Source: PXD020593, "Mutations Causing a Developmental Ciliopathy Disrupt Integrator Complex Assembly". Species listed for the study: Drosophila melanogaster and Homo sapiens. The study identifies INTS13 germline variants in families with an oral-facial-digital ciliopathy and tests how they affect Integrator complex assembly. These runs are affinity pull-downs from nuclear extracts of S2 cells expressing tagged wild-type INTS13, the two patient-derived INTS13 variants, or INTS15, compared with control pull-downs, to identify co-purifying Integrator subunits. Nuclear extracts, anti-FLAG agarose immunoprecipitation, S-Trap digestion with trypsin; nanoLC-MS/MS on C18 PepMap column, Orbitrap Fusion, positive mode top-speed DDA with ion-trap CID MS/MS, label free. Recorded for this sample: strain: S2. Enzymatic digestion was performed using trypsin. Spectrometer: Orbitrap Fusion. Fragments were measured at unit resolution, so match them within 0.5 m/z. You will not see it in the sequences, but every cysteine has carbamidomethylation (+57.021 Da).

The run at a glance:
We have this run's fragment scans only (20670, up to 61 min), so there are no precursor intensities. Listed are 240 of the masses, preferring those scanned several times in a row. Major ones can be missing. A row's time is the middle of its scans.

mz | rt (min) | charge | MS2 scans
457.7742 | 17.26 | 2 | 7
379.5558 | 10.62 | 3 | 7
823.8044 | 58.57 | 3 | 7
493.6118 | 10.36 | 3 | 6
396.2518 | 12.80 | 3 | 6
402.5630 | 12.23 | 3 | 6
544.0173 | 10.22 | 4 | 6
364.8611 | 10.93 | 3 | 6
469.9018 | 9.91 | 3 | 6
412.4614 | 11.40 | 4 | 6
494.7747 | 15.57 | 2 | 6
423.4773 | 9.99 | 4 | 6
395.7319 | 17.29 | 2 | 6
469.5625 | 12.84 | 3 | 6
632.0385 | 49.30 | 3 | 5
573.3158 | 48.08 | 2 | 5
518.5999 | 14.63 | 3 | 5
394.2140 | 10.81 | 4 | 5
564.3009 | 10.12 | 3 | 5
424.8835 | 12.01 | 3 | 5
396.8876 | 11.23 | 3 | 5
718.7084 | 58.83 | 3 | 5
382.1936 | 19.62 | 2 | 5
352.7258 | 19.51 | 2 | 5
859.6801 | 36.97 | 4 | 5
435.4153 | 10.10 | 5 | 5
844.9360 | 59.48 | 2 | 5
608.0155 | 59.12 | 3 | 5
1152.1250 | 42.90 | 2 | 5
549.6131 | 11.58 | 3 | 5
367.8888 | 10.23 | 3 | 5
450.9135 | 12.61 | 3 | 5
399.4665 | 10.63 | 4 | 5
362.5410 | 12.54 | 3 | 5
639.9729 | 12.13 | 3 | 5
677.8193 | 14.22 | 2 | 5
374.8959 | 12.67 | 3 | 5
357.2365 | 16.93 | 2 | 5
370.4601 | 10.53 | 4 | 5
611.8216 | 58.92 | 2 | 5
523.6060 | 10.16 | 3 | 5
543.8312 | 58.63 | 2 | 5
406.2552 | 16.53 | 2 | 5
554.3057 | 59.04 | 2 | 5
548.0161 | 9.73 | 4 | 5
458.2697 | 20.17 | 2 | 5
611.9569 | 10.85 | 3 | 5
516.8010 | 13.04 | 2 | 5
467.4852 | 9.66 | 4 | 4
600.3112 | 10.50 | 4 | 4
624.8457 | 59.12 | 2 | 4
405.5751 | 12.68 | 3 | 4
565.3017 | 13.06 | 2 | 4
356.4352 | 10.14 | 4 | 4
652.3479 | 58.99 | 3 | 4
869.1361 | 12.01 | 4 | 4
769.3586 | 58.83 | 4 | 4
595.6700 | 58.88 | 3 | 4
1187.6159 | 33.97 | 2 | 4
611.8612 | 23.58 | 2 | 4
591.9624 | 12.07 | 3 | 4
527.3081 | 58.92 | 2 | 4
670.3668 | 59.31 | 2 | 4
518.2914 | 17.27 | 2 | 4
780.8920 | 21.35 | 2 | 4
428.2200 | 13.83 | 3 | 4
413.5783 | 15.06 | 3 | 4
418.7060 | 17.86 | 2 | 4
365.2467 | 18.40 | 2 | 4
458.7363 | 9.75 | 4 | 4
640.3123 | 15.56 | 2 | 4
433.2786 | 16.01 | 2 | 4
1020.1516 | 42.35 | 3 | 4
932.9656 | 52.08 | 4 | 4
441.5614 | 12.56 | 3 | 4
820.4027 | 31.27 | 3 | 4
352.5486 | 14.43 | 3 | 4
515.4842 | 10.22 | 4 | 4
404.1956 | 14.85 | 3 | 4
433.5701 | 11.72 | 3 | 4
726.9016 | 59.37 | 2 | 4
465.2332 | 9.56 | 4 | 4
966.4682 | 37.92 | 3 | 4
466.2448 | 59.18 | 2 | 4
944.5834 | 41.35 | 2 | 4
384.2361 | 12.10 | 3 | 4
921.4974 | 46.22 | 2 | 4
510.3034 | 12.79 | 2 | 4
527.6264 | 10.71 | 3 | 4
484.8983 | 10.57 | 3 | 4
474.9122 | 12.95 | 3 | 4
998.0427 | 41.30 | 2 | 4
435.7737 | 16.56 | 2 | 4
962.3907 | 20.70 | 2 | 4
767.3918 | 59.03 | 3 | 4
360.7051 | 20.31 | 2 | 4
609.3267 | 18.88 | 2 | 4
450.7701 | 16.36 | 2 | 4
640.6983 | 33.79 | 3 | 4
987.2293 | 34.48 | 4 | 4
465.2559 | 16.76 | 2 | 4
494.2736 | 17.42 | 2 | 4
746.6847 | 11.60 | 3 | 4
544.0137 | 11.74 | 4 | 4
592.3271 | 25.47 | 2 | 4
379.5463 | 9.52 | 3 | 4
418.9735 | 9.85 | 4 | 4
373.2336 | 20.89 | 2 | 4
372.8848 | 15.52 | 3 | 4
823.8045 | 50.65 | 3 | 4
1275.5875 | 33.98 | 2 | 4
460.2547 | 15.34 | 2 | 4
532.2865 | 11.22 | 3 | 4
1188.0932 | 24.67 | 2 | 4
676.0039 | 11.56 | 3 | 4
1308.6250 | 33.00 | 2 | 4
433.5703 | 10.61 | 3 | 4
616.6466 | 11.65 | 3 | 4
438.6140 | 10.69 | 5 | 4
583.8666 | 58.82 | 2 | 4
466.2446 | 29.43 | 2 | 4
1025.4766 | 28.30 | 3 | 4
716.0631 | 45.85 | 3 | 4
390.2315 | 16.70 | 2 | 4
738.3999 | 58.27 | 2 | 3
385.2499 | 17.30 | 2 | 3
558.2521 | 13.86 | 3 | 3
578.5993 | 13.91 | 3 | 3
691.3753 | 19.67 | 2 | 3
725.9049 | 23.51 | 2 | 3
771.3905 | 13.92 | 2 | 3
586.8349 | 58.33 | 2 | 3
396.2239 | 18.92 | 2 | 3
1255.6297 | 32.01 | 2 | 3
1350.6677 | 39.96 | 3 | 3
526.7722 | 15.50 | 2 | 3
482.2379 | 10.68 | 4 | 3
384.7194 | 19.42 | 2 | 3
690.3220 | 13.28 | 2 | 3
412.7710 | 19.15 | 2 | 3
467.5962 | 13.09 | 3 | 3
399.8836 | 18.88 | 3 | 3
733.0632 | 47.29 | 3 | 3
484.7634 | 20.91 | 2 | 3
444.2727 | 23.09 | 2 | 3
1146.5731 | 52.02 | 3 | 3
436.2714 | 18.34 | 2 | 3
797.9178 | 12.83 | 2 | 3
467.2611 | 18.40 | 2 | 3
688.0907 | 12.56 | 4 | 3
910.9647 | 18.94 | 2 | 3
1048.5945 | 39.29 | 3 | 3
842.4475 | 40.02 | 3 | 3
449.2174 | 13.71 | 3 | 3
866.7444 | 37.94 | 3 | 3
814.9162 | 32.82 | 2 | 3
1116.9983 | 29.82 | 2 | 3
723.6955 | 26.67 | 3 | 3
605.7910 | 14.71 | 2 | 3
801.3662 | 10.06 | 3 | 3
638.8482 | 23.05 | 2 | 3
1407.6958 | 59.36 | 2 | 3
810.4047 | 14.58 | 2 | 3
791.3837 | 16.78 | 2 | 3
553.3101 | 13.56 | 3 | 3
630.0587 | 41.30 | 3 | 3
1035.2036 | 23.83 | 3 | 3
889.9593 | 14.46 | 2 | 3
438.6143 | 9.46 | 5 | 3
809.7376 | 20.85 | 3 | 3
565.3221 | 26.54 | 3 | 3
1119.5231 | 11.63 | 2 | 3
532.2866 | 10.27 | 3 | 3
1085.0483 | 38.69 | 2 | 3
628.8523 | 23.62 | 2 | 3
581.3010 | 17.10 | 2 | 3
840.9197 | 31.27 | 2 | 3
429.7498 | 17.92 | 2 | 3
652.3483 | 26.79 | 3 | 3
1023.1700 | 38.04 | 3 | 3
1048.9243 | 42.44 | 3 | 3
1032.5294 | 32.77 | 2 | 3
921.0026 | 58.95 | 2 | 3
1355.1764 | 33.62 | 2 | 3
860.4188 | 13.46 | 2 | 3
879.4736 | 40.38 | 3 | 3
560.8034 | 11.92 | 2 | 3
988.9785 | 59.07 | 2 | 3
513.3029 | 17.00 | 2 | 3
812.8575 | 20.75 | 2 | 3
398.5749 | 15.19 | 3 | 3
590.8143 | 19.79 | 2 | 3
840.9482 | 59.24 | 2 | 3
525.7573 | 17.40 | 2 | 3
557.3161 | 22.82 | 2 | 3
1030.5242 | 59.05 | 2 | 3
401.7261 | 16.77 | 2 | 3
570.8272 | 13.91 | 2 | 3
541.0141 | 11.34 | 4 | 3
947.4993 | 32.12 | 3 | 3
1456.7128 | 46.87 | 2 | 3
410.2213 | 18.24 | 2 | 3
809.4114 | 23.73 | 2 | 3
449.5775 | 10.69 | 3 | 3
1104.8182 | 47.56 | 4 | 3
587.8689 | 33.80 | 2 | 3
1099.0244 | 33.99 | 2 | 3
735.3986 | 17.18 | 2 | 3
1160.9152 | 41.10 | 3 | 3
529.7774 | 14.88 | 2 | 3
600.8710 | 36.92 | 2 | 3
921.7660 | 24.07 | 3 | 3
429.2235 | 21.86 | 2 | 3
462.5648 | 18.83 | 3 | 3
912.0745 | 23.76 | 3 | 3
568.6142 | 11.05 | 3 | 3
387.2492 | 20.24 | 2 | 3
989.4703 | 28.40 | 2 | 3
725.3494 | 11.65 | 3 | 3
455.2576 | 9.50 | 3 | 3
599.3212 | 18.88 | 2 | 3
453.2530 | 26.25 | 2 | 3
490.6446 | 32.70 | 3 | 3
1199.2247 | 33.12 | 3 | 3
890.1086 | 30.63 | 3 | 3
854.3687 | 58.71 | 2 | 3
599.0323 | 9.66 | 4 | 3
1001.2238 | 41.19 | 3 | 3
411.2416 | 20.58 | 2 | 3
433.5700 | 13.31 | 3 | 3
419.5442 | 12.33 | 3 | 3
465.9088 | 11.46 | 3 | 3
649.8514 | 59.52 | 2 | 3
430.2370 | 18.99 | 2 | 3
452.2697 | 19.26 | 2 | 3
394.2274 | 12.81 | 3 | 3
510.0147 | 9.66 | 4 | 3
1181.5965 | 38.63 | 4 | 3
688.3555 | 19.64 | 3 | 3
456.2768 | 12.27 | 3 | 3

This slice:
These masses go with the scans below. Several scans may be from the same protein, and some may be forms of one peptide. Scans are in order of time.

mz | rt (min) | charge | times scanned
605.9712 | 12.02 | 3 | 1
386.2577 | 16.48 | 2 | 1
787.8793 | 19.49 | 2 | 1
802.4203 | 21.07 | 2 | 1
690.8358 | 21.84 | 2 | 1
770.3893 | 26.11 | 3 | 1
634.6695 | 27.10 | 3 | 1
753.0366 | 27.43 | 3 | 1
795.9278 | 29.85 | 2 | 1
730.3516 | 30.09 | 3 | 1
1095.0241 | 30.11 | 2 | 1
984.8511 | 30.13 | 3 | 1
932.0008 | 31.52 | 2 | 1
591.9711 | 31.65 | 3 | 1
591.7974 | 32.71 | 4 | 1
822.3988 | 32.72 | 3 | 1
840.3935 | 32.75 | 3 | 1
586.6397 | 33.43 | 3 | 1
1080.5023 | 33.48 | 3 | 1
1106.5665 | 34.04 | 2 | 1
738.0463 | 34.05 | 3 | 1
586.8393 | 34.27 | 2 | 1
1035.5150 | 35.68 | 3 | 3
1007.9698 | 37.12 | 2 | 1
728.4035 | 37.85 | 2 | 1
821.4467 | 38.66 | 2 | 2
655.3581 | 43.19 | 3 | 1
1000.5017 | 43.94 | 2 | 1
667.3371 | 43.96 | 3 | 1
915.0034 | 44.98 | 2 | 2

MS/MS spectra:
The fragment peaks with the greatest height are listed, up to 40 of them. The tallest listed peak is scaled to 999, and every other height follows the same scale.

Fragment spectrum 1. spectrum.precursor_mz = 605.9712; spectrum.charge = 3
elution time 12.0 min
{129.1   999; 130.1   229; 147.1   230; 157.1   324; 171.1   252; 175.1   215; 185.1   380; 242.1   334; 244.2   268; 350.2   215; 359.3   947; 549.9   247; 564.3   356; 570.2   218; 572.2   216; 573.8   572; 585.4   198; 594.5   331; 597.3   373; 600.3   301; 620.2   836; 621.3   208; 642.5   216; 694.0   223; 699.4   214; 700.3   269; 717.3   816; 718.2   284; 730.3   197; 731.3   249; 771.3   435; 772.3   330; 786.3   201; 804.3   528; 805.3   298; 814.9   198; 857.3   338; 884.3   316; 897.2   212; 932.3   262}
Match: KPSQMQAIQSPPSSSSR
Confidence: secure, 99%
Other possibilities: none
Source protein: Branchpoint-bridging protein (SF1, Q9VEJ1)
Annotation: 157.1: b3++ or y1-H2O | 175.1: y1 | 359.3: y7++ | 572.2: b5 | 620.2: y6 | 621.3: y6 isotope | 700.3: b6 | 717.3: y7 | 718.2: y7 isotope | 771.3: b7 | 804.3: y8 | 805.3: y8 isotope | 884.3: b8 | 932.3: y9

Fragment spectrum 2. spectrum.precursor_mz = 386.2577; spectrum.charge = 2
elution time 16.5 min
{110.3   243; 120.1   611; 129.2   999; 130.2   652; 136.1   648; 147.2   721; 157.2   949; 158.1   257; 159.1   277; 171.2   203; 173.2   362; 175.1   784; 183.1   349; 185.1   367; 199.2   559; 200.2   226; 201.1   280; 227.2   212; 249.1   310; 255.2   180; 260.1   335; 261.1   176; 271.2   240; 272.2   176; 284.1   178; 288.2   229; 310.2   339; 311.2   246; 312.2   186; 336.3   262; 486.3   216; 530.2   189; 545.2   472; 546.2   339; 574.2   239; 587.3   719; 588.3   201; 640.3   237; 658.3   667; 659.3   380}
Match: IATVVIR
Confidence: probable, 90%
Other possibilities: none
Source protein: T-complex protein 1 subunit theta (CCT8, Q7K3J0)
Annotation: 157.2: a2 | 175.1: y1 | 185.1: b2 | 271.2: y2-NH3 | 288.2: y2 | 486.3: y4 | 587.3: y5 | 588.3: y5 isotope | 640.3: y6-H2O | 658.3: y6 | 659.3: y6 isotope

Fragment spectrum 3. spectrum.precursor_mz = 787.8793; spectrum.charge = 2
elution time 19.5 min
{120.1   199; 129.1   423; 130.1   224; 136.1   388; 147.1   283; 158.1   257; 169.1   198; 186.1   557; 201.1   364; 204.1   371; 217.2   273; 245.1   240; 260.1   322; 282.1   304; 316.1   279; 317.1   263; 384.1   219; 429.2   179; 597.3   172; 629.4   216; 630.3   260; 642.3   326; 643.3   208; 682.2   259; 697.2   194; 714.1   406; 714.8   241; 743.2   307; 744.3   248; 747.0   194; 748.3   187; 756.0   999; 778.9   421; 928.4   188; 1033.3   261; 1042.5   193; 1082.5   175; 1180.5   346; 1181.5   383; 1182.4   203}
Match: NASEMNNATGPLDIK
Confidence: secure, 99%
Other possibilities: none
Source protein: Mediator of RNA polymerase II transcription subunit 6 (MED6, Q8MSX2)
Annotation: 129.1: y1-H2O | 147.1: y1 | 158.1: a2 | 169.1: b2-NH3 | 186.1: b2 | 245.1: a3 | 260.1: y2 | 384.1: b4-H2O | 642.3: y6 | 743.2: y7 or b7-H2O | 778.9: prec-H2O++ | 928.4: y9 | 1042.5: y10

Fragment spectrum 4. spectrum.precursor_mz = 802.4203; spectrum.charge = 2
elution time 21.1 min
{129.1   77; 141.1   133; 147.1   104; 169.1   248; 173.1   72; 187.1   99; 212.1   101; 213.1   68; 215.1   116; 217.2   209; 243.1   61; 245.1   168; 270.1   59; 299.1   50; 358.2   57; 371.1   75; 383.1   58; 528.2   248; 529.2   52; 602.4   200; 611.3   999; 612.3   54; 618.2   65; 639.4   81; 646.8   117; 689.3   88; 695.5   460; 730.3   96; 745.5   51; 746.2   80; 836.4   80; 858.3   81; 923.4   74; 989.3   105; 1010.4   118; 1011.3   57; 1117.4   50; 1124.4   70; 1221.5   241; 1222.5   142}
Match: LTPAPNSSFATQLEK
Confidence: secure, 99%
Other possibilities: none
Source protein: LD29420p (11723, Q9VQ77)
Annotation: 129.1: y1-H2O | 147.1: y1 | 187.1: a2 | 215.1: b2 | 371.1: y3-H2O | 383.1: b4 | 602.4: y11-H2O++ | 611.3: y11++ | 618.2: y5 | 646.8: y12++ | 689.3: y6 | 695.5: y13++ | 836.4: y7 | 923.4: y8 | 1010.4: y9 | 1011.3: y9 isotope | 1124.4: y10 | 1221.5: y11 | 1222.5: y11 isotope

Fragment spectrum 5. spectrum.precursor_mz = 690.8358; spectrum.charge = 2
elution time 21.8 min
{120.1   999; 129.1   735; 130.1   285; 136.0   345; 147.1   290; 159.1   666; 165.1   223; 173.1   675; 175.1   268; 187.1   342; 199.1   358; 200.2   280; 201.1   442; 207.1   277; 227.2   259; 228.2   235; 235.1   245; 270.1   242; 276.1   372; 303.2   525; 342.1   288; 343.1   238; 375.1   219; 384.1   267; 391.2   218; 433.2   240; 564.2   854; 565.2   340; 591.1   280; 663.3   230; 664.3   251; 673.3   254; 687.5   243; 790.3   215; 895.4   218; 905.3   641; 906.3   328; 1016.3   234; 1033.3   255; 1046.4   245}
Match: SLFQDVEEAQSK
Confidence: secure, 99%
Other possibilities: none
Source protein: LD34181p (SA1, Q9VM62)
Annotation: 120.1: F immonium | 129.1: y1-H2O | 147.1: y1 | 173.1: a2 | 201.1: b2 | 433.2: y4 | 591.1: b5 | 673.3: b6-NH3 or y6-H2O | 790.3: y7 | 905.3: y8 | 906.3: y8 isotope | 1016.3: y9-NH3 | 1033.3: y9

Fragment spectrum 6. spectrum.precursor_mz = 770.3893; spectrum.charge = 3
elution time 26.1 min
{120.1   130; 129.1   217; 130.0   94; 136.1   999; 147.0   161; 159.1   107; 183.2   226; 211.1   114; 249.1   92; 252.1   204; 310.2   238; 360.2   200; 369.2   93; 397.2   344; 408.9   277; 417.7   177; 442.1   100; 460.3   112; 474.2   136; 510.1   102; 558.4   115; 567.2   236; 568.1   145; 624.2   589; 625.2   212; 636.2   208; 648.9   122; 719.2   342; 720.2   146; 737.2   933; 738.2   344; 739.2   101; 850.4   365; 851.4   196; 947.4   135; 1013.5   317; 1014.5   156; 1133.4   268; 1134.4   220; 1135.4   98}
Match: HNPSEATPIADYYIIGGTVYK
Confidence: secure, 99%
Other possibilities: none
Source protein: Mediator of RNA polymerase II transcription subunit 6 (MED6, Q8MSX2)
Annotation: 129.1: y1-H2O | 136.1: Y immonium | 147.0: y1 | 252.1: b2 | 310.2: y2 | 369.2: b7++ or y7++ | 417.7: b8++ | 474.2: b9++ | 510.1: y4 or b10++ | 558.4: b11-H2O++ | 567.2: y5 or b11++ | 624.2: y6 | 625.2: y6 isotope | 636.2: b6 | 648.9: b12++ | 719.2: b7-H2O | 737.2: b7 | 738.2: b7 isotope | 850.4: y8 | 851.4: y8 isotope | 947.4: b9 | 1013.5: y9 | 1014.5: y9 isotope | 1133.4: b11 | 1134.4: b11 isotope

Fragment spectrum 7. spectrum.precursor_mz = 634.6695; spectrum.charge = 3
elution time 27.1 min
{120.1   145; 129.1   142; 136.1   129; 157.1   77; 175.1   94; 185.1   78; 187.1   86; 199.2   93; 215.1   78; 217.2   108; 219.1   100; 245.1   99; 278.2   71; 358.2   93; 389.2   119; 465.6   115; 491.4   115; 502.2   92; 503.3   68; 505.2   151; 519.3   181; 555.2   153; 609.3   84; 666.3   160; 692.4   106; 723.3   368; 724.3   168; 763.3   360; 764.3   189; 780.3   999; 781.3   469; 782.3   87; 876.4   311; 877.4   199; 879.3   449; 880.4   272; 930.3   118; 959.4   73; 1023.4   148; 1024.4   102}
Match: KYNLPFLM[+15.9949]VGGGGYTIR
Confidence: secure, 99%
Other possibilities: none
Source protein: Histone deacetylase HDAC1 (HDAC1, Q94517)
Annotation: 120.1: F immonium | 136.1: Y immonium | 157.1: y1-H2O | 175.1: y1 | 389.2: y3 | 502.2: b4-NH3 | 519.3: b4 | 609.3: y5 | 666.3: y6 | 692.4: y13++ | 723.3: y7 | 724.3: y7 isotope | 763.3: b6 | 764.3: b6 isotope | 780.3: y8 | 781.3: y8 isotope | 876.4: b7 | 877.4: b7 isotope | 879.3: y9 | 880.4: y9 isotope | 1023.4: b8 | 1024.4: b8 isotope

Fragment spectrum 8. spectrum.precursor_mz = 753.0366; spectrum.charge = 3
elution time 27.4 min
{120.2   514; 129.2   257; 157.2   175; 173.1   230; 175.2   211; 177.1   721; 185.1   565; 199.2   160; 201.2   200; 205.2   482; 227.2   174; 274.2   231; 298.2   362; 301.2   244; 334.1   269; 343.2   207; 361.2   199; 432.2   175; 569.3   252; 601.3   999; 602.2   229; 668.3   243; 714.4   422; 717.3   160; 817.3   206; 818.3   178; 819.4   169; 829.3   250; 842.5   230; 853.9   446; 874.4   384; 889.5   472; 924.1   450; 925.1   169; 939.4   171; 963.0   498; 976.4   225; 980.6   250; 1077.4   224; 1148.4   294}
Match: IAILVDDMADTCGTIVHAADR
Confidence: secure, 99%
Other possibilities: none
Source protein: ribose-phosphate diphosphokinase (Prps, Q9VT33)
Annotation: 157.2: a2 or y1-H2O | 175.2: y1 | 185.1: b2 | 298.2: b3 | 343.2: y3-H2O | 361.2: y3 | 432.2: y4 | 569.3: y5 | 601.3: y11++ | 668.3: y6 | 817.3: y15++ | 874.4: y16++ | 924.1: y17++ | 939.4: y9 | 980.6: y18++

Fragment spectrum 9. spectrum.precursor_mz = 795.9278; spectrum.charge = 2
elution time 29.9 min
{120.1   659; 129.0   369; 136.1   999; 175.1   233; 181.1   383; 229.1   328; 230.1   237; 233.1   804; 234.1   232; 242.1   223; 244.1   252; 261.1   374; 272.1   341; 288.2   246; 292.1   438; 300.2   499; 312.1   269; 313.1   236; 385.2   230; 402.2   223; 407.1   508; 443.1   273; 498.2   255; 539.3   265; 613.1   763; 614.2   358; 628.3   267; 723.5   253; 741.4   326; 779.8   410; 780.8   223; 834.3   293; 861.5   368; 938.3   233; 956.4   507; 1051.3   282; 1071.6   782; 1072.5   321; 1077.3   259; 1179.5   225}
Match: YQDIDGASLLLLNR
Confidence: secure, 99%
Other possibilities: none
Source protein: EG:100G10.6 protein (Lint-O, O76866)
Annotation: 175.1: y1 | 292.1: b2 | 385.2: y3-NH3 | 402.2: y3 | 407.1: b3 | 498.2: y4-NH3 | 628.3: y5 | 741.4: y6 | 956.4: y9 | 1071.6: y10 | 1072.5: y10 isotope

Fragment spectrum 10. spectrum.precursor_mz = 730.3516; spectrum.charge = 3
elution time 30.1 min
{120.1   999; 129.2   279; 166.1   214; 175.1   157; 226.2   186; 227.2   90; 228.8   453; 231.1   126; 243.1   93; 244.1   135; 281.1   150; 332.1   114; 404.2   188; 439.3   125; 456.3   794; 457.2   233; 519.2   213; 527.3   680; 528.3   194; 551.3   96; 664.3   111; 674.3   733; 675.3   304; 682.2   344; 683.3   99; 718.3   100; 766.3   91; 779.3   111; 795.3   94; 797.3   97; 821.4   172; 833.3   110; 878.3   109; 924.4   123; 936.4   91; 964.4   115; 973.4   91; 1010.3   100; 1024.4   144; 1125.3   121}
Match: DKPPIIDDDEDDFFAPIAR
Confidence: secure, 99%
Other possibilities: none
Source protein: LD34181p (SA1, Q9VM62)
Annotation: 120.1: F immonium | 175.1: y1 | 226.2: b2-H2O | 228.8: y4++ | 244.1: b2 | 456.3: y4 | 457.2: y4 isotope | 527.3: y5 | 528.3: y5 isotope | 551.3: b5 | 664.3: b6 | 674.3: y6 | 675.3: y6 isotope | 821.4: y7 | 936.4: y8 | 973.4: y17++

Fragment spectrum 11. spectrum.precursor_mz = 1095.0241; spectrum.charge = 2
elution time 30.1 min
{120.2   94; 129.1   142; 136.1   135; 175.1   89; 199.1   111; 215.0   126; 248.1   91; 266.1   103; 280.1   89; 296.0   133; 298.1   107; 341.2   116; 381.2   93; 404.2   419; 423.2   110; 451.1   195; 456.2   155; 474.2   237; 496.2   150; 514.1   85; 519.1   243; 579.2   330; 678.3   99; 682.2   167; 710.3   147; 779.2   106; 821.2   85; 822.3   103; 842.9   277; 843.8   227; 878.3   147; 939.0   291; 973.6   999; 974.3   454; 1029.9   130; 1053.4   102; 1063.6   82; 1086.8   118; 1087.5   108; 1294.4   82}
Same neutral mass as scan 10, at another charge and at about the same time. Shared peaks include that scan's y1, y4, y7 and y17++.
Match: DKPPIIDDDEDDFFAPIAR
Confidence: probable, 90%
Other possibilities: none
Source protein: LD34181p (SA1, Q9VM62)
Annotation: 120.2: F immonium | 175.1: y1 | 341.2: b3 | 456.2: y4 | 779.2: b7 | 821.2: y7 | 973.6: y17++ | 1086.8: prec-NH3++

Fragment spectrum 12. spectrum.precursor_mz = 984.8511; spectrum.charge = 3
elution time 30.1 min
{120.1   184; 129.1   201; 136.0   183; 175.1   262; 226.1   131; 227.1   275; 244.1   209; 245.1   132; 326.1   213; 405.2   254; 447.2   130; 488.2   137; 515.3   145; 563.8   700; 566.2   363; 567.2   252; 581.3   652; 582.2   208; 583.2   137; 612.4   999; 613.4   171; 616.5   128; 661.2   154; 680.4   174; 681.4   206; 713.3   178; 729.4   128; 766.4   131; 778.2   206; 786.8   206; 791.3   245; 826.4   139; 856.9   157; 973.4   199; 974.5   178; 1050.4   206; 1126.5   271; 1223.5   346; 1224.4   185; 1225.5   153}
Match: KFPPPIPPMLQNLQQPPPAGDDLNTAR
Confidence: probable, 90%
Other possibilities: none
Source protein: Mediator of RNA polymerase II transcription subunit 6 (MED6, Q8MSX2)
Annotation: 120.1: F immonium | 175.1: y1 | 515.3: y10++ | 563.8: y11++ | 612.4: y12++ | 680.4: b6 | 856.9: b15-NH3++ or b15-H2O++ | 1126.5: y11 | 1223.5: y12 | 1224.4: y12 isotope

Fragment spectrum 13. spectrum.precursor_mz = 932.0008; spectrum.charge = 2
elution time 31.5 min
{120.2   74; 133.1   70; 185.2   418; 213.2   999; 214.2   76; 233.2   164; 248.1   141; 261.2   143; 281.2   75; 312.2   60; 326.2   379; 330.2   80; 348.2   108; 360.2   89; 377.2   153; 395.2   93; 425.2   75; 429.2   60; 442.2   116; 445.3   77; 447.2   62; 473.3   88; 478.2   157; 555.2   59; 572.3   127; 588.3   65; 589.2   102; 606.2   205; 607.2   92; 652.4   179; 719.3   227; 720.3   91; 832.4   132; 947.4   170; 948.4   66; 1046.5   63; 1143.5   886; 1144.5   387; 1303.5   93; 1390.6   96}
Match: IVIFSCPVDIIQTETK
Confidence: secure, 99%
Other possibilities: none
Source protein: T-complex protein 1 subunit theta (CCT8, Q7K3J0)
Annotation: 120.2: F immonium | 185.2: a2 | 213.2: b2 | 248.1: y2 | 326.2: b3 | 360.2: y3-NH3 | 377.2: y3 | 445.3: a4 | 473.3: b4 | 478.2: y4 | 572.3: y10++ | 588.3: y5-H2O | 589.2: y5-NH3 | 606.2: y5 | 607.2: y5 isotope | 652.4: y11++ | 719.3: y6 | 720.3: b6 | 832.4: y7 | 947.4: y8 | 948.4: y8 isotope | 1046.5: y9 | 1143.5: y10 | 1303.5: y11 | 1390.6: y12

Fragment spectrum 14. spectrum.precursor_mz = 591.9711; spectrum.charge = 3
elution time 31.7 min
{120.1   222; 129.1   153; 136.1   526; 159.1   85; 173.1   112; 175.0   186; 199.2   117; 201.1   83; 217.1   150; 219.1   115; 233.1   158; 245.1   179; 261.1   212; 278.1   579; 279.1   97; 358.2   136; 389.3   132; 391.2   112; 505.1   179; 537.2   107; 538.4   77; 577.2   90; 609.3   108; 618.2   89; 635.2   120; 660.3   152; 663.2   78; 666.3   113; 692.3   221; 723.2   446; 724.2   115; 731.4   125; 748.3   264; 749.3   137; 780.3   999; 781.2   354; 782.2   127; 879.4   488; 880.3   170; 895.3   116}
Against scan 7, the neutral mass is about 128.10 Da lighter. Shared peaks include scan 7's y1, y3, y5, y6, y7, y8, y9 and y13++. Moved by the same mass: scan 7's b6 to 635.2 (b5 here), b7 to 748.3 (b6 here), b8 to 895.3 (b7 here).
Match: YNLPFLM[+15.9949]VGGGGYTIR
Confidence: secure, 99%
Other possibilities: none
Source protein: Histone deacetylase HDAC1 (HDAC1, Q94517)
Annotation: 120.1: F immonium | 136.1: Y immonium | 175.0: y1 | 261.1: b2-NH3 | 278.1: b2 | 389.3: y3 | 391.2: b3 or y8++ | 609.3: y5 | 618.2: b5-NH3 | 635.2: b5 | 666.3: y6 | 692.3: y13++ | 723.2: y7 | 724.2: y7 isotope | 731.4: b6-NH3 | 748.3: b6 | 749.3: b6 isotope | 780.3: y8 | 781.2: y8 isotope | 879.4: y9 | 880.3: y9 isotope | 895.3: b7

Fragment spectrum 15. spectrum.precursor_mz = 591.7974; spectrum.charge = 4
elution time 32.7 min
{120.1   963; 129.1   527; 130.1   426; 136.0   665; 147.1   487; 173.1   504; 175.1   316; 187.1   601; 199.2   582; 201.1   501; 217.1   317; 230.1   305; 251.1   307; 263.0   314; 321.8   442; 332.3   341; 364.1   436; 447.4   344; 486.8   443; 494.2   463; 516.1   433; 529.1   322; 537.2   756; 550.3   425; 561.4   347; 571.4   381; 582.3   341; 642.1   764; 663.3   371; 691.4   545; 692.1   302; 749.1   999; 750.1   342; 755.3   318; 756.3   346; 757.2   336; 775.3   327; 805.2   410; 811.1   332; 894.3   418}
Match: M[+15.9949]DEHLILDNFVQHYVFSLK
Confidence: secure, 98%
Other possibilities: none
Source protein: LD34181p (SA1, Q9VM62)
Annotation: 120.1: F immonium | 136.0: Y immonium | 147.1: y1 | 263.0: b2 | 321.8: b5++ | 364.1: a3 | 494.2: y4 | 529.1: b4 | 642.1: b5 | 691.4: y11++ | 749.1: y12++ | 755.3: b6 | 756.3: y6 | 805.2: b13++ or y13++

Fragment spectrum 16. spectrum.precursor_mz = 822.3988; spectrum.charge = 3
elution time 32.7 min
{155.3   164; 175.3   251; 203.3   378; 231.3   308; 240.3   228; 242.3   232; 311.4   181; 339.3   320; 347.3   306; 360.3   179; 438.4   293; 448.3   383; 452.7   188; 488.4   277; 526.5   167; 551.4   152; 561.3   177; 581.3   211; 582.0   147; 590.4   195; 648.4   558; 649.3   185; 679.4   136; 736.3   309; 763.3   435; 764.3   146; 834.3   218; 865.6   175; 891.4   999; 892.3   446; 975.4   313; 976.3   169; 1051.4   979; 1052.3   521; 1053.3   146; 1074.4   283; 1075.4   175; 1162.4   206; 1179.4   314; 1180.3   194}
Match: VMETFQPAAVVLQCGADSLTGDR
Confidence: secure, 99%
Other possibilities: none
Source protein: Histone deacetylase HDAC1 (HDAC1, Q94517)
Annotation: 175.3: y1 | 203.3: a2 | 231.3: b2 or b4++ | 347.3: y3 | 360.3: b3 | 448.3: y4 | 452.7: b8++ | 488.4: b9++ | 526.5: y10++ | 561.3: y5 | 581.3: y11-H2O++ | 590.4: y11++ | 648.4: y6 | 649.3: y6 isotope | 736.3: b6 | 763.3: y7 | 764.3: y7 isotope | 834.3: y8 | 865.6: y17++ | 891.4: y9 | 892.3: y9 isotope | 975.4: b9 | 976.3: b9 isotope | 1051.4: y10 | 1052.3: y10 isotope | 1074.4: b10 | 1075.4: b10 isotope | 1162.4: y11-NH3 | 1179.4: y11 | 1180.3: y11 isotope

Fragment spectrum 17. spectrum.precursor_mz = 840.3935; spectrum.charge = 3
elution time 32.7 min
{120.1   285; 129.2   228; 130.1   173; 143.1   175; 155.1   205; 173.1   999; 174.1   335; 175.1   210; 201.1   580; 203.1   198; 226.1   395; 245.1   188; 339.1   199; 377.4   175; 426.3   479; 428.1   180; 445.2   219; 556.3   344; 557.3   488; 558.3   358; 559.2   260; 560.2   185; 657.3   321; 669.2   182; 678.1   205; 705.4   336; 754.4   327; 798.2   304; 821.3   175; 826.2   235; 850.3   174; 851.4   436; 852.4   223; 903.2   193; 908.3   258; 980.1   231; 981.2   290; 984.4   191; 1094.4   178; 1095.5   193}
Match: IDEEYMSLMAELGEGPPPPSASAK
Confidence: probable, 90%
Other possibilities: none
Source protein: Branchpoint-bridging protein (SF1, Q9VEJ1)
Annotation: 201.1: a2 | 426.3: y9++ | 445.2: y5-H2O | 560.2: y6 | 657.3: y7 | 669.2: y14++ | 754.4: y8 | 850.3: b7-H2O | 851.4: y9 | 852.4: y9 isotope | 908.3: y10 | 1094.4: y12

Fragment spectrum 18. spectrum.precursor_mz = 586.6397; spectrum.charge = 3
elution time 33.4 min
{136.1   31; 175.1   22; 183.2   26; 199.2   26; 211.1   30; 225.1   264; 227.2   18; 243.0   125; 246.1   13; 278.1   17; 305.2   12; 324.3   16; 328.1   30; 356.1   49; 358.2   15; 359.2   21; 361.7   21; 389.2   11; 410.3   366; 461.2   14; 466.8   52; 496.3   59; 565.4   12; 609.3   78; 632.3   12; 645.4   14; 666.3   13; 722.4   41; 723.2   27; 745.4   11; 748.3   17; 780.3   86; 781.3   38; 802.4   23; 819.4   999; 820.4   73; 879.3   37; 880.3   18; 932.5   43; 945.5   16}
Relative to scan 14, the neutral mass is about 15.99 Da lighter. The peaks in common include scan 14's y1, y5 and y8.
Match: YNLPFLMVGGGGYTIR
Confidence: probable, 90%
Other possibilities: none
Source protein: Histone deacetylase HDAC1 (HDAC1, Q94517)
Annotation: 175.1: y1 | 609.3: y5 | 780.3: y8 | 781.3: y8 isotope

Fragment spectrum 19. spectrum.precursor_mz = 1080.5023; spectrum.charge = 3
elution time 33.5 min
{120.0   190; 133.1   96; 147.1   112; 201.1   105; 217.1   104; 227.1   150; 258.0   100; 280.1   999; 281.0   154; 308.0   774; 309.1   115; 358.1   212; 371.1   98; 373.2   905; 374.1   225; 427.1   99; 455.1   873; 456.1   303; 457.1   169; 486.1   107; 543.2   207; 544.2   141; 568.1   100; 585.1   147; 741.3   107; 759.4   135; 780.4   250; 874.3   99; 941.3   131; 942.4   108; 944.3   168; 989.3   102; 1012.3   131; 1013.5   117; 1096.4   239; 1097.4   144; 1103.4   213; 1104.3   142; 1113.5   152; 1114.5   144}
Match: CFFLTASLRPCLVDPMEVNDDTDGLPEK
Confidence: secure, 99%
Other possibilities: none
Source protein: Protein no-on-transient A (nonA, Q04047)
Annotation: 120.0: F immonium | 133.1: a1 | 147.1: y1 | 258.0: y2-H2O | 280.1: a2 | 308.0: b2 | 373.2: y3 | 374.1: y3 isotope | 427.1: a3 | 455.1: b3 | 456.1: b3 isotope | 486.1: y4 | 543.2: y5 | 568.1: b4 | 741.3: y7-H2O | 759.4: y7 | 780.4: y14++ | 874.3: y8 | 944.3: y17++ | 989.3: y9 | 1096.4: b9 | 1097.4: b9 isotope | 1103.4: y10 | 1104.3: y10 isotope

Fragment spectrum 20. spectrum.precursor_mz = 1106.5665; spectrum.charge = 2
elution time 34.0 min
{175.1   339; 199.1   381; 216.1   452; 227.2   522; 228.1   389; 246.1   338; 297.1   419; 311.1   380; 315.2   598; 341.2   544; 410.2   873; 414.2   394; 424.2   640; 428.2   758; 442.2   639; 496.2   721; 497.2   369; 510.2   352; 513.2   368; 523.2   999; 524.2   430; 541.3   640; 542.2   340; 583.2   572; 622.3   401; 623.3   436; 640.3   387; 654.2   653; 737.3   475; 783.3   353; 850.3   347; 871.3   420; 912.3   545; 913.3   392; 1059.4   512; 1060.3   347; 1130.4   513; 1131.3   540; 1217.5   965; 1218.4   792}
Match: ILNTVVNLQSAFEEASSYAR
Confidence: secure, 99%
Other possibilities: none
Source protein: Mediator of RNA polymerase II transcription subunit 6 (MED6, Q8MSX2)
Annotation: 175.1: y1 | 199.1: a2 | 227.2: b2 | 246.1: y2 | 341.2: b3 | 414.2: a4 | 424.2: b4-H2O | 442.2: b4 | 496.2: y4 | 513.2: a5 | 523.2: b5-H2O | 524.2: b5-H2O isotope | 541.3: b5 | 583.2: y5 | 622.3: b6-H2O | 623.3: b6-NH3 | 640.3: b6 | 654.2: y6 | 783.3: y7 | 912.3: y8 | 913.3: y8 isotope | 1059.4: y9 | 1060.3: y9 isotope | 1130.4: y10 | 1217.5: y11 | 1218.4: y11 isotope

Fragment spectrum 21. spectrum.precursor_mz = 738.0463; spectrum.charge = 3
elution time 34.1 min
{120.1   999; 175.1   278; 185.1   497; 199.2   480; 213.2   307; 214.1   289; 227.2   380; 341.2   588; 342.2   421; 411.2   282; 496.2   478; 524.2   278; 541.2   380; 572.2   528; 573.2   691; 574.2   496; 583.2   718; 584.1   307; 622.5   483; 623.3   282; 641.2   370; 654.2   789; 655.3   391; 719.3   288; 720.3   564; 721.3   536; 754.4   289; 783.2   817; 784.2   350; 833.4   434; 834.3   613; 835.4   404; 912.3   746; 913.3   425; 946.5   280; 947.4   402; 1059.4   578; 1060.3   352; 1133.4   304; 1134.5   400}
The same neutral mass as scan 20, at another charge and at about the same time. Recurring here: that scan's b5, y1, y4, y5, y6, y7, y8 and y9.
Match: ILNTVVNLQSAFEEASSYAR
Confidence: secure, 99%
Other possibilities: none
Source protein: Mediator of RNA polymerase II transcription subunit 6 (MED6, Q8MSX2)
Annotation: 120.1: F immonium | 175.1: y1 | 199.2: a2 | 227.2: b2 | 341.2: b3 | 496.2: y4 | 524.2: b5-NH3 | 541.2: b5 | 583.2: y5 | 584.1: y5 isotope | 654.2: y6 | 655.3: y6 isotope | 754.4: b7 | 783.2: y7 | 784.2: y7 isotope | 912.3: y8 | 913.3: y8 isotope | 1059.4: y9 | 1060.3: y9 isotope

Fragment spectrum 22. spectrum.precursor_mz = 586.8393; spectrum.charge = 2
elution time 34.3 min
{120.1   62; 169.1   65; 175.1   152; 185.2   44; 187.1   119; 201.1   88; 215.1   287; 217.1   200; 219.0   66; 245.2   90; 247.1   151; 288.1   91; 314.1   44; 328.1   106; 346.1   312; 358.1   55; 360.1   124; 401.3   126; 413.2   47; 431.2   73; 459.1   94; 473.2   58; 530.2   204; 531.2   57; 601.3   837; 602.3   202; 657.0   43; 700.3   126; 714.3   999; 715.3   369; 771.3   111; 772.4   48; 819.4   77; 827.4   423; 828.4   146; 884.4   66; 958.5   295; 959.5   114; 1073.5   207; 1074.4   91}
Match: VDMLLAELLR
Confidence: secure, 99%
Other possibilities: none
Source protein: Mediator of RNA polymerase II transcription subunit 6 (MED6, Q8MSX2)
Annotation: 175.1: y1 | 187.1: a2 | 215.1: b2 | 288.1: y2 | 328.1: b3-H2O | 346.1: b3 | 401.3: y3 | 431.2: a4 | 459.1: b4 | 530.2: y4 | 531.2: y4 isotope | 601.3: y5 | 602.3: y5 isotope | 714.3: y6 | 715.3: y6 isotope | 827.4: y7 | 828.4: y7 isotope | 958.5: y8 | 959.5: y8 isotope | 1073.5: y9 | 1074.4: y9 isotope

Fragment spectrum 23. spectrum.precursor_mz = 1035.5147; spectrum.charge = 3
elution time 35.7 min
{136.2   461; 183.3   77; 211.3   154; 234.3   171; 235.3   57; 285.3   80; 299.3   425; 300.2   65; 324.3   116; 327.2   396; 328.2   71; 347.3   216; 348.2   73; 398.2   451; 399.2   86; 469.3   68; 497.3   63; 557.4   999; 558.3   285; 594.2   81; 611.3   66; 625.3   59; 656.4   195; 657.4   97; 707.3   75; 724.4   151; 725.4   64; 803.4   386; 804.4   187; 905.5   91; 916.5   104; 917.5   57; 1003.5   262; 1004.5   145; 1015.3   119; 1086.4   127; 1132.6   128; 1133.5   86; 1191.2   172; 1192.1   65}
Match: YYAVNIPLRDGMDDDAYESIFVPIISK
Confidence: secure, 99%
Other possibilities: none
Source protein: Histone deacetylase HDAC1 (HDAC1, Q94517)
Annotation: 136.2: Y immonium | 234.3: y2 | 299.3: a2 | 327.2: b2 | 347.3: y3 | 398.2: b3 | 399.2: b3 isotope | 469.3: a4 | 497.3: b4 | 557.4: y5 | 558.3: y5 isotope | 594.2: b5-NH3 | 611.3: b5 | 656.4: y6 | 657.4: y6 isotope | 707.3: b6-NH3 | 724.4: b6 | 725.4: b6 isotope | 803.4: y7 | 804.4: y7 isotope | 905.5: b16++ | 916.5: y8 | 1003.5: y9 | 1004.5: y9 isotope | 1132.6: y10 | 1133.5: y10 isotope | 1191.2: y21++

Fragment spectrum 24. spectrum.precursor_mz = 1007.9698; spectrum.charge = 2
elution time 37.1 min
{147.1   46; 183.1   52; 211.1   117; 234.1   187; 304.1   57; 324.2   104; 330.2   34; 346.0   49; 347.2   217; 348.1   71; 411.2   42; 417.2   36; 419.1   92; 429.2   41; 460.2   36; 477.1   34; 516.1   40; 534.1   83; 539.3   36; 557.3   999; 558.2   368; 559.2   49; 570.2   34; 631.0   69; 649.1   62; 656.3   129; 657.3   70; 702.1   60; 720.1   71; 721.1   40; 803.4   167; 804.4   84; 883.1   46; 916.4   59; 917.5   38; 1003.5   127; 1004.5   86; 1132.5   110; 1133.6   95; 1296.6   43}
Relative to scan 23, the neutral mass is about 1089.60 Da lighter. Recurring here: that scan's y2, y3, y5, y6, y7, y8, y9 and y10.
Match: DGMDDDAYESIFVPIISK
Confidence: secure, 99%
Other possibilities: none
Source protein: Histone deacetylase HDAC1 (HDAC1, Q94517)
Annotation: 147.1: y1 | 234.1: y2 | 304.1: b3 | 330.2: y3-NH3 | 347.2: y3 | 419.1: b4 | 460.2: y4 | 516.1: b5-H2O | 534.1: b5 | 539.3: y5-H2O | 557.3: y5 | 558.2: y5 isotope | 631.0: b6-H2O | 649.1: b6 | 656.3: y6 | 657.3: y6 isotope | 702.1: b7-H2O | 720.1: b7 | 721.1: b7 isotope | 803.4: y7 | 804.4: y7 isotope | 883.1: b8 | 916.4: y8 | 917.5: y8 isotope | 1003.5: y9 | 1004.5: y9 isotope | 1132.5: y10 | 1133.6: y10 isotope

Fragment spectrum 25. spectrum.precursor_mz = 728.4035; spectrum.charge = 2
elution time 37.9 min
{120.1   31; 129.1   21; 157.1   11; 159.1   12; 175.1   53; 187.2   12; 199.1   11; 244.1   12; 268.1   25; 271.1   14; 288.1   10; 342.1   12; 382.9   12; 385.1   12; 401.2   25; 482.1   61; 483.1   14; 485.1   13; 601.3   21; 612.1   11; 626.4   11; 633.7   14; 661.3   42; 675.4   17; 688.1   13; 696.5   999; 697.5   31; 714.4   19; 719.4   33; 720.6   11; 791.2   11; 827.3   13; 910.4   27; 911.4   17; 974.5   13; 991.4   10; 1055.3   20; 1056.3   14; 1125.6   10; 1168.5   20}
Relative to scan 22, the neutral mass is about 283.13 Da heavier. Recurring here: that scan's y1, y2 and y3.
Match: [-17.0265]-QRVDM[+15.9949]LLAELLR
Confidence: secure, 99%
Other possibilities: none
Source protein: Mediator of RNA polymerase II transcription subunit 6 (MED6, Q8MSX2)
Annotation: 175.1: y1 | 268.1: b2 | 288.1: y2 | 401.2: y3 | 482.1: b4 | 483.1: b4 isotope | 719.4: prec-H2O++ | 1168.5: b10

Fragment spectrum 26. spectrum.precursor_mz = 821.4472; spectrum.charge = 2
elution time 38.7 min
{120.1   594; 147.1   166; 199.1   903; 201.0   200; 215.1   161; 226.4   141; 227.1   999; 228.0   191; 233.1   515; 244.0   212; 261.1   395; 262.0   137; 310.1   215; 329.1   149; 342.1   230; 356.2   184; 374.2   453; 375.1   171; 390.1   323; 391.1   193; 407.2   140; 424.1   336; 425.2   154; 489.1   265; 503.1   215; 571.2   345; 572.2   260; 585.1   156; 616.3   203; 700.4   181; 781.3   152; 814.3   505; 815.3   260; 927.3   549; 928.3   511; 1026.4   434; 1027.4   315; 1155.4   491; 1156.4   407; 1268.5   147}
Match: LLFLEVLNEFNYK
Confidence: secure, 99%
Other possibilities: none
Source protein: LD34181p (SA1, Q9VM62)
Annotation: 120.1: F immonium | 147.1: y1 | 199.1: a2 | 227.1: b2 | 310.1: y2 | 356.2: b3-H2O | 374.2: b3 | 424.1: y3 | 571.2: y4 | 616.3: b5 | 700.4: y5 | 814.3: y6 | 815.3: y6 isotope | 927.3: y7 | 1026.4: y8 | 1027.4: y8 isotope | 1155.4: y9 | 1156.4: y9 isotope | 1268.5: y10

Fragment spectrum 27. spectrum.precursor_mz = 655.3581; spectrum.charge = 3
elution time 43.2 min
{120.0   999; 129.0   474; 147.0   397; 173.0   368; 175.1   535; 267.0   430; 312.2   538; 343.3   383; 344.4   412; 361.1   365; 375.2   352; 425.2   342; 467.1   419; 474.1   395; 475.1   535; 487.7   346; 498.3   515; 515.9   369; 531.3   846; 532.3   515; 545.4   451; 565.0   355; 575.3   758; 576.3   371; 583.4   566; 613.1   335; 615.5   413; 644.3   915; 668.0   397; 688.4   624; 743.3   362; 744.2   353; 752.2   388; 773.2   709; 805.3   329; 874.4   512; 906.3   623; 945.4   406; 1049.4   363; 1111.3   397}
Match: FAPGSSEMVIAMVIGLTLK
Confidence: secure, 99%
Other possibilities: none
Source protein: Nucleoporin Nup37 (Nup37, Q9VBU8)
Annotation: 120.0: F immonium | 129.0: y1-H2O | 147.0: y1 | 361.1: y3 | 474.1: y4 | 531.3: y5 | 644.3: y6 | 743.3: y7 | 874.4: y8 | 906.3: b9 | 945.4: y9

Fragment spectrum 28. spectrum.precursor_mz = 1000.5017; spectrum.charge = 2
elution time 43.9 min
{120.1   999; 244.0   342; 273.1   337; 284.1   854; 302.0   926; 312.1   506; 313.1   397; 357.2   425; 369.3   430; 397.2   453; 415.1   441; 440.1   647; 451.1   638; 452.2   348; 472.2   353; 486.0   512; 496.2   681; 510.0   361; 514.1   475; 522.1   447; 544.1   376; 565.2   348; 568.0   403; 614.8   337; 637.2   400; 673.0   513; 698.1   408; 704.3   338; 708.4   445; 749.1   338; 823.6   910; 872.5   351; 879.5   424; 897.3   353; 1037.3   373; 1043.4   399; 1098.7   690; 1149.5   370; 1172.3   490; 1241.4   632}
Match: ETALVALMQFFINASGCK
Confidence: secure, 99%
Other possibilities: none
Source protein: LD34181p (SA1, Q9VM62)
Annotation: 120.1: F immonium | 302.0: b3 | 397.2: b4-H2O | 415.1: b4 | 451.1: y4 | 496.2: b5-H2O | 514.1: b5 | 522.1: y5 | 708.4: y12++ | 749.1: y7 | 1043.4: y9

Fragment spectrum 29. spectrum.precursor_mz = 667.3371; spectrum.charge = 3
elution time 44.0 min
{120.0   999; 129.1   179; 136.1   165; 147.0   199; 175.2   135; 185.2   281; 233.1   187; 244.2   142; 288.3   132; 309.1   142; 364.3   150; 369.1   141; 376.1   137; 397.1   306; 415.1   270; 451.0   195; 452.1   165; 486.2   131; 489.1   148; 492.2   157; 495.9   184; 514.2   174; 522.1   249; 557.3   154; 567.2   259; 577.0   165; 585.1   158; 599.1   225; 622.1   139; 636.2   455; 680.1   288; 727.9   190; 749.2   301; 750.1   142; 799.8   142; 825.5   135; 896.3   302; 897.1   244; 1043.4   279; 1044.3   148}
The same neutral mass as scan 28, at another charge and at about the same time. Shared peaks include that scan's b4, b5, y4, y5, y7 and y9.
Match: ETALVALMQFFINASGCK
Confidence: secure, 99%
Other possibilities: none
Source protein: LD34181p (SA1, Q9VM62)
Annotation: 120.0: F immonium | 147.0: y1 | 397.1: b4-H2O | 415.1: b4 | 451.0: y4 | 486.2: a5 | 514.2: b5 | 522.1: y5 | 557.3: a6 | 567.2: b6-H2O | 636.2: y6 | 749.2: y7 | 750.1: y7 isotope | 896.3: y8 | 1043.4: y9 | 1044.3: y9 isotope

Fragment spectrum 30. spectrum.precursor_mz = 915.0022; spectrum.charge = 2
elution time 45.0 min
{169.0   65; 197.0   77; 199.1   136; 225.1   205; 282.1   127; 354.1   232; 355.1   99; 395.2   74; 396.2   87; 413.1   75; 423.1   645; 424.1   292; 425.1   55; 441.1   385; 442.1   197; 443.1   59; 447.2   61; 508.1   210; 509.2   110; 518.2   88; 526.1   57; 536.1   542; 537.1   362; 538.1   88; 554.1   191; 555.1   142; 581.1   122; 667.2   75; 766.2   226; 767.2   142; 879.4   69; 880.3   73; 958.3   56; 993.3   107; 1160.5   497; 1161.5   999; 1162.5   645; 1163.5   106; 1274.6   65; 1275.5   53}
Match: unassigned

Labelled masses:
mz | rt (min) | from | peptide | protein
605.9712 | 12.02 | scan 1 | KPSQMQAIQSPPSSSSR | SF1
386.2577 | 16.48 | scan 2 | IATVVIR | CCT8
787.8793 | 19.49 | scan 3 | NASEMNNATGPLDIK | MED6
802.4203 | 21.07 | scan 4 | LTPAPNSSFATQLEK | LD29420p (Q9VQ77)
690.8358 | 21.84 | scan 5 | SLFQDVEEAQSK | SA1
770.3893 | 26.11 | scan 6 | HNPSEATPIADYYIIGGTVYK | MED6
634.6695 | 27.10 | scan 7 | KYNLPFLM[+15.9949]VGGGGYTIR | HDAC1
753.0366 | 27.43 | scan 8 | IAILVDDMADTCGTIVHAADR | Prps
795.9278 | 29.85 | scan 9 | YQDIDGASLLLLNR | Lint-O
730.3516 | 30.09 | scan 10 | DKPPIIDDDEDDFFAPIAR | SA1
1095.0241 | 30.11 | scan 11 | DKPPIIDDDEDDFFAPIAR | SA1
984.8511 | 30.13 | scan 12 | KFPPPIPPMLQNLQQPPPAGDDLNTAR | MED6
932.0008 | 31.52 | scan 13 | IVIFSCPVDIIQTETK | CCT8
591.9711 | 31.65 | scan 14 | YNLPFLM[+15.9949]VGGGGYTIR | HDAC1
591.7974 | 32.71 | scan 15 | M[+15.9949]DEHLILDNFVQHYVFSLK | SA1
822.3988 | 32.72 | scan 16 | VMETFQPAAVVLQCGADSLTGDR | HDAC1
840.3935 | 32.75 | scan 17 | IDEEYMSLMAELGEGPPPPSASAK | SF1
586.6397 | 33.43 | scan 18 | YNLPFLMVGGGGYTIR | HDAC1
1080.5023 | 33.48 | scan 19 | CFFLTASLRPCLVDPMEVNDDTDGLPEK | nonA
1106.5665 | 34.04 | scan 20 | ILNTVVNLQSAFEEASSYAR | MED6
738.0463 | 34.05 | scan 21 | ILNTVVNLQSAFEEASSYAR | MED6
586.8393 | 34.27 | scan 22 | VDMLLAELLR | MED6
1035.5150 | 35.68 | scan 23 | YYAVNIPLRDGMDDDAYESIFVPIISK | HDAC1
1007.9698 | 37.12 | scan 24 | DGMDDDAYESIFVPIISK | HDAC1
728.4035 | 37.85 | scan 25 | [-17.0265]-QRVDM[+15.9949]LLAELLR | MED6
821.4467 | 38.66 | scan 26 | LLFLEVLNEFNYK | SA1
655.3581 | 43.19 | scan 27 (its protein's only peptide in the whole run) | FAPGSSEMVIAMVIGLTLK | Nup37 (rests on one peptide)
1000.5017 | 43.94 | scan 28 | ETALVALMQFFINASGCK | SA1
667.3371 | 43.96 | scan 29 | ETALVALMQFFINASGCK | SA1
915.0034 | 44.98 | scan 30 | no label | -

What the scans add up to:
- Scans 1 and 17: 2 peptides of Branchpoint-bridging protein (SF1, Q9VEJ1). These scans cover residues 575-598 and 620-636 of its 787 residues.
- Scans 2 and 13: 2 peptides of T-complex protein 1 subunit theta (CCT8, Q7K3J0). These scans cover residues 239-254 and 372-378 of its 546 residues.
- Scans 3, 6, 12, 20, 21, 22 and 25: 6 peptides of Mediator of RNA polymerase II transcription subunit 6 (MED6, Q8MSX2). These scans cover residues 87-107, 119-138 and 181-234 of its 249 residues.
- Scans 5, 10, 11, 15, 26, 28 and 29: 5 peptides of LD34181p (SA1, Q9VM62). These scans cover residues 52-70, 144-161, 747-758, 863-881 and 1033-1045 of its 1127 residues.
- Scans 7, 14, 16, 18, 23 and 24: 5 peptides of Histone deacetylase HDAC1 (HDAC1, Q94517). These scans cover residues 219-268 and 288-304 of its 521 residues.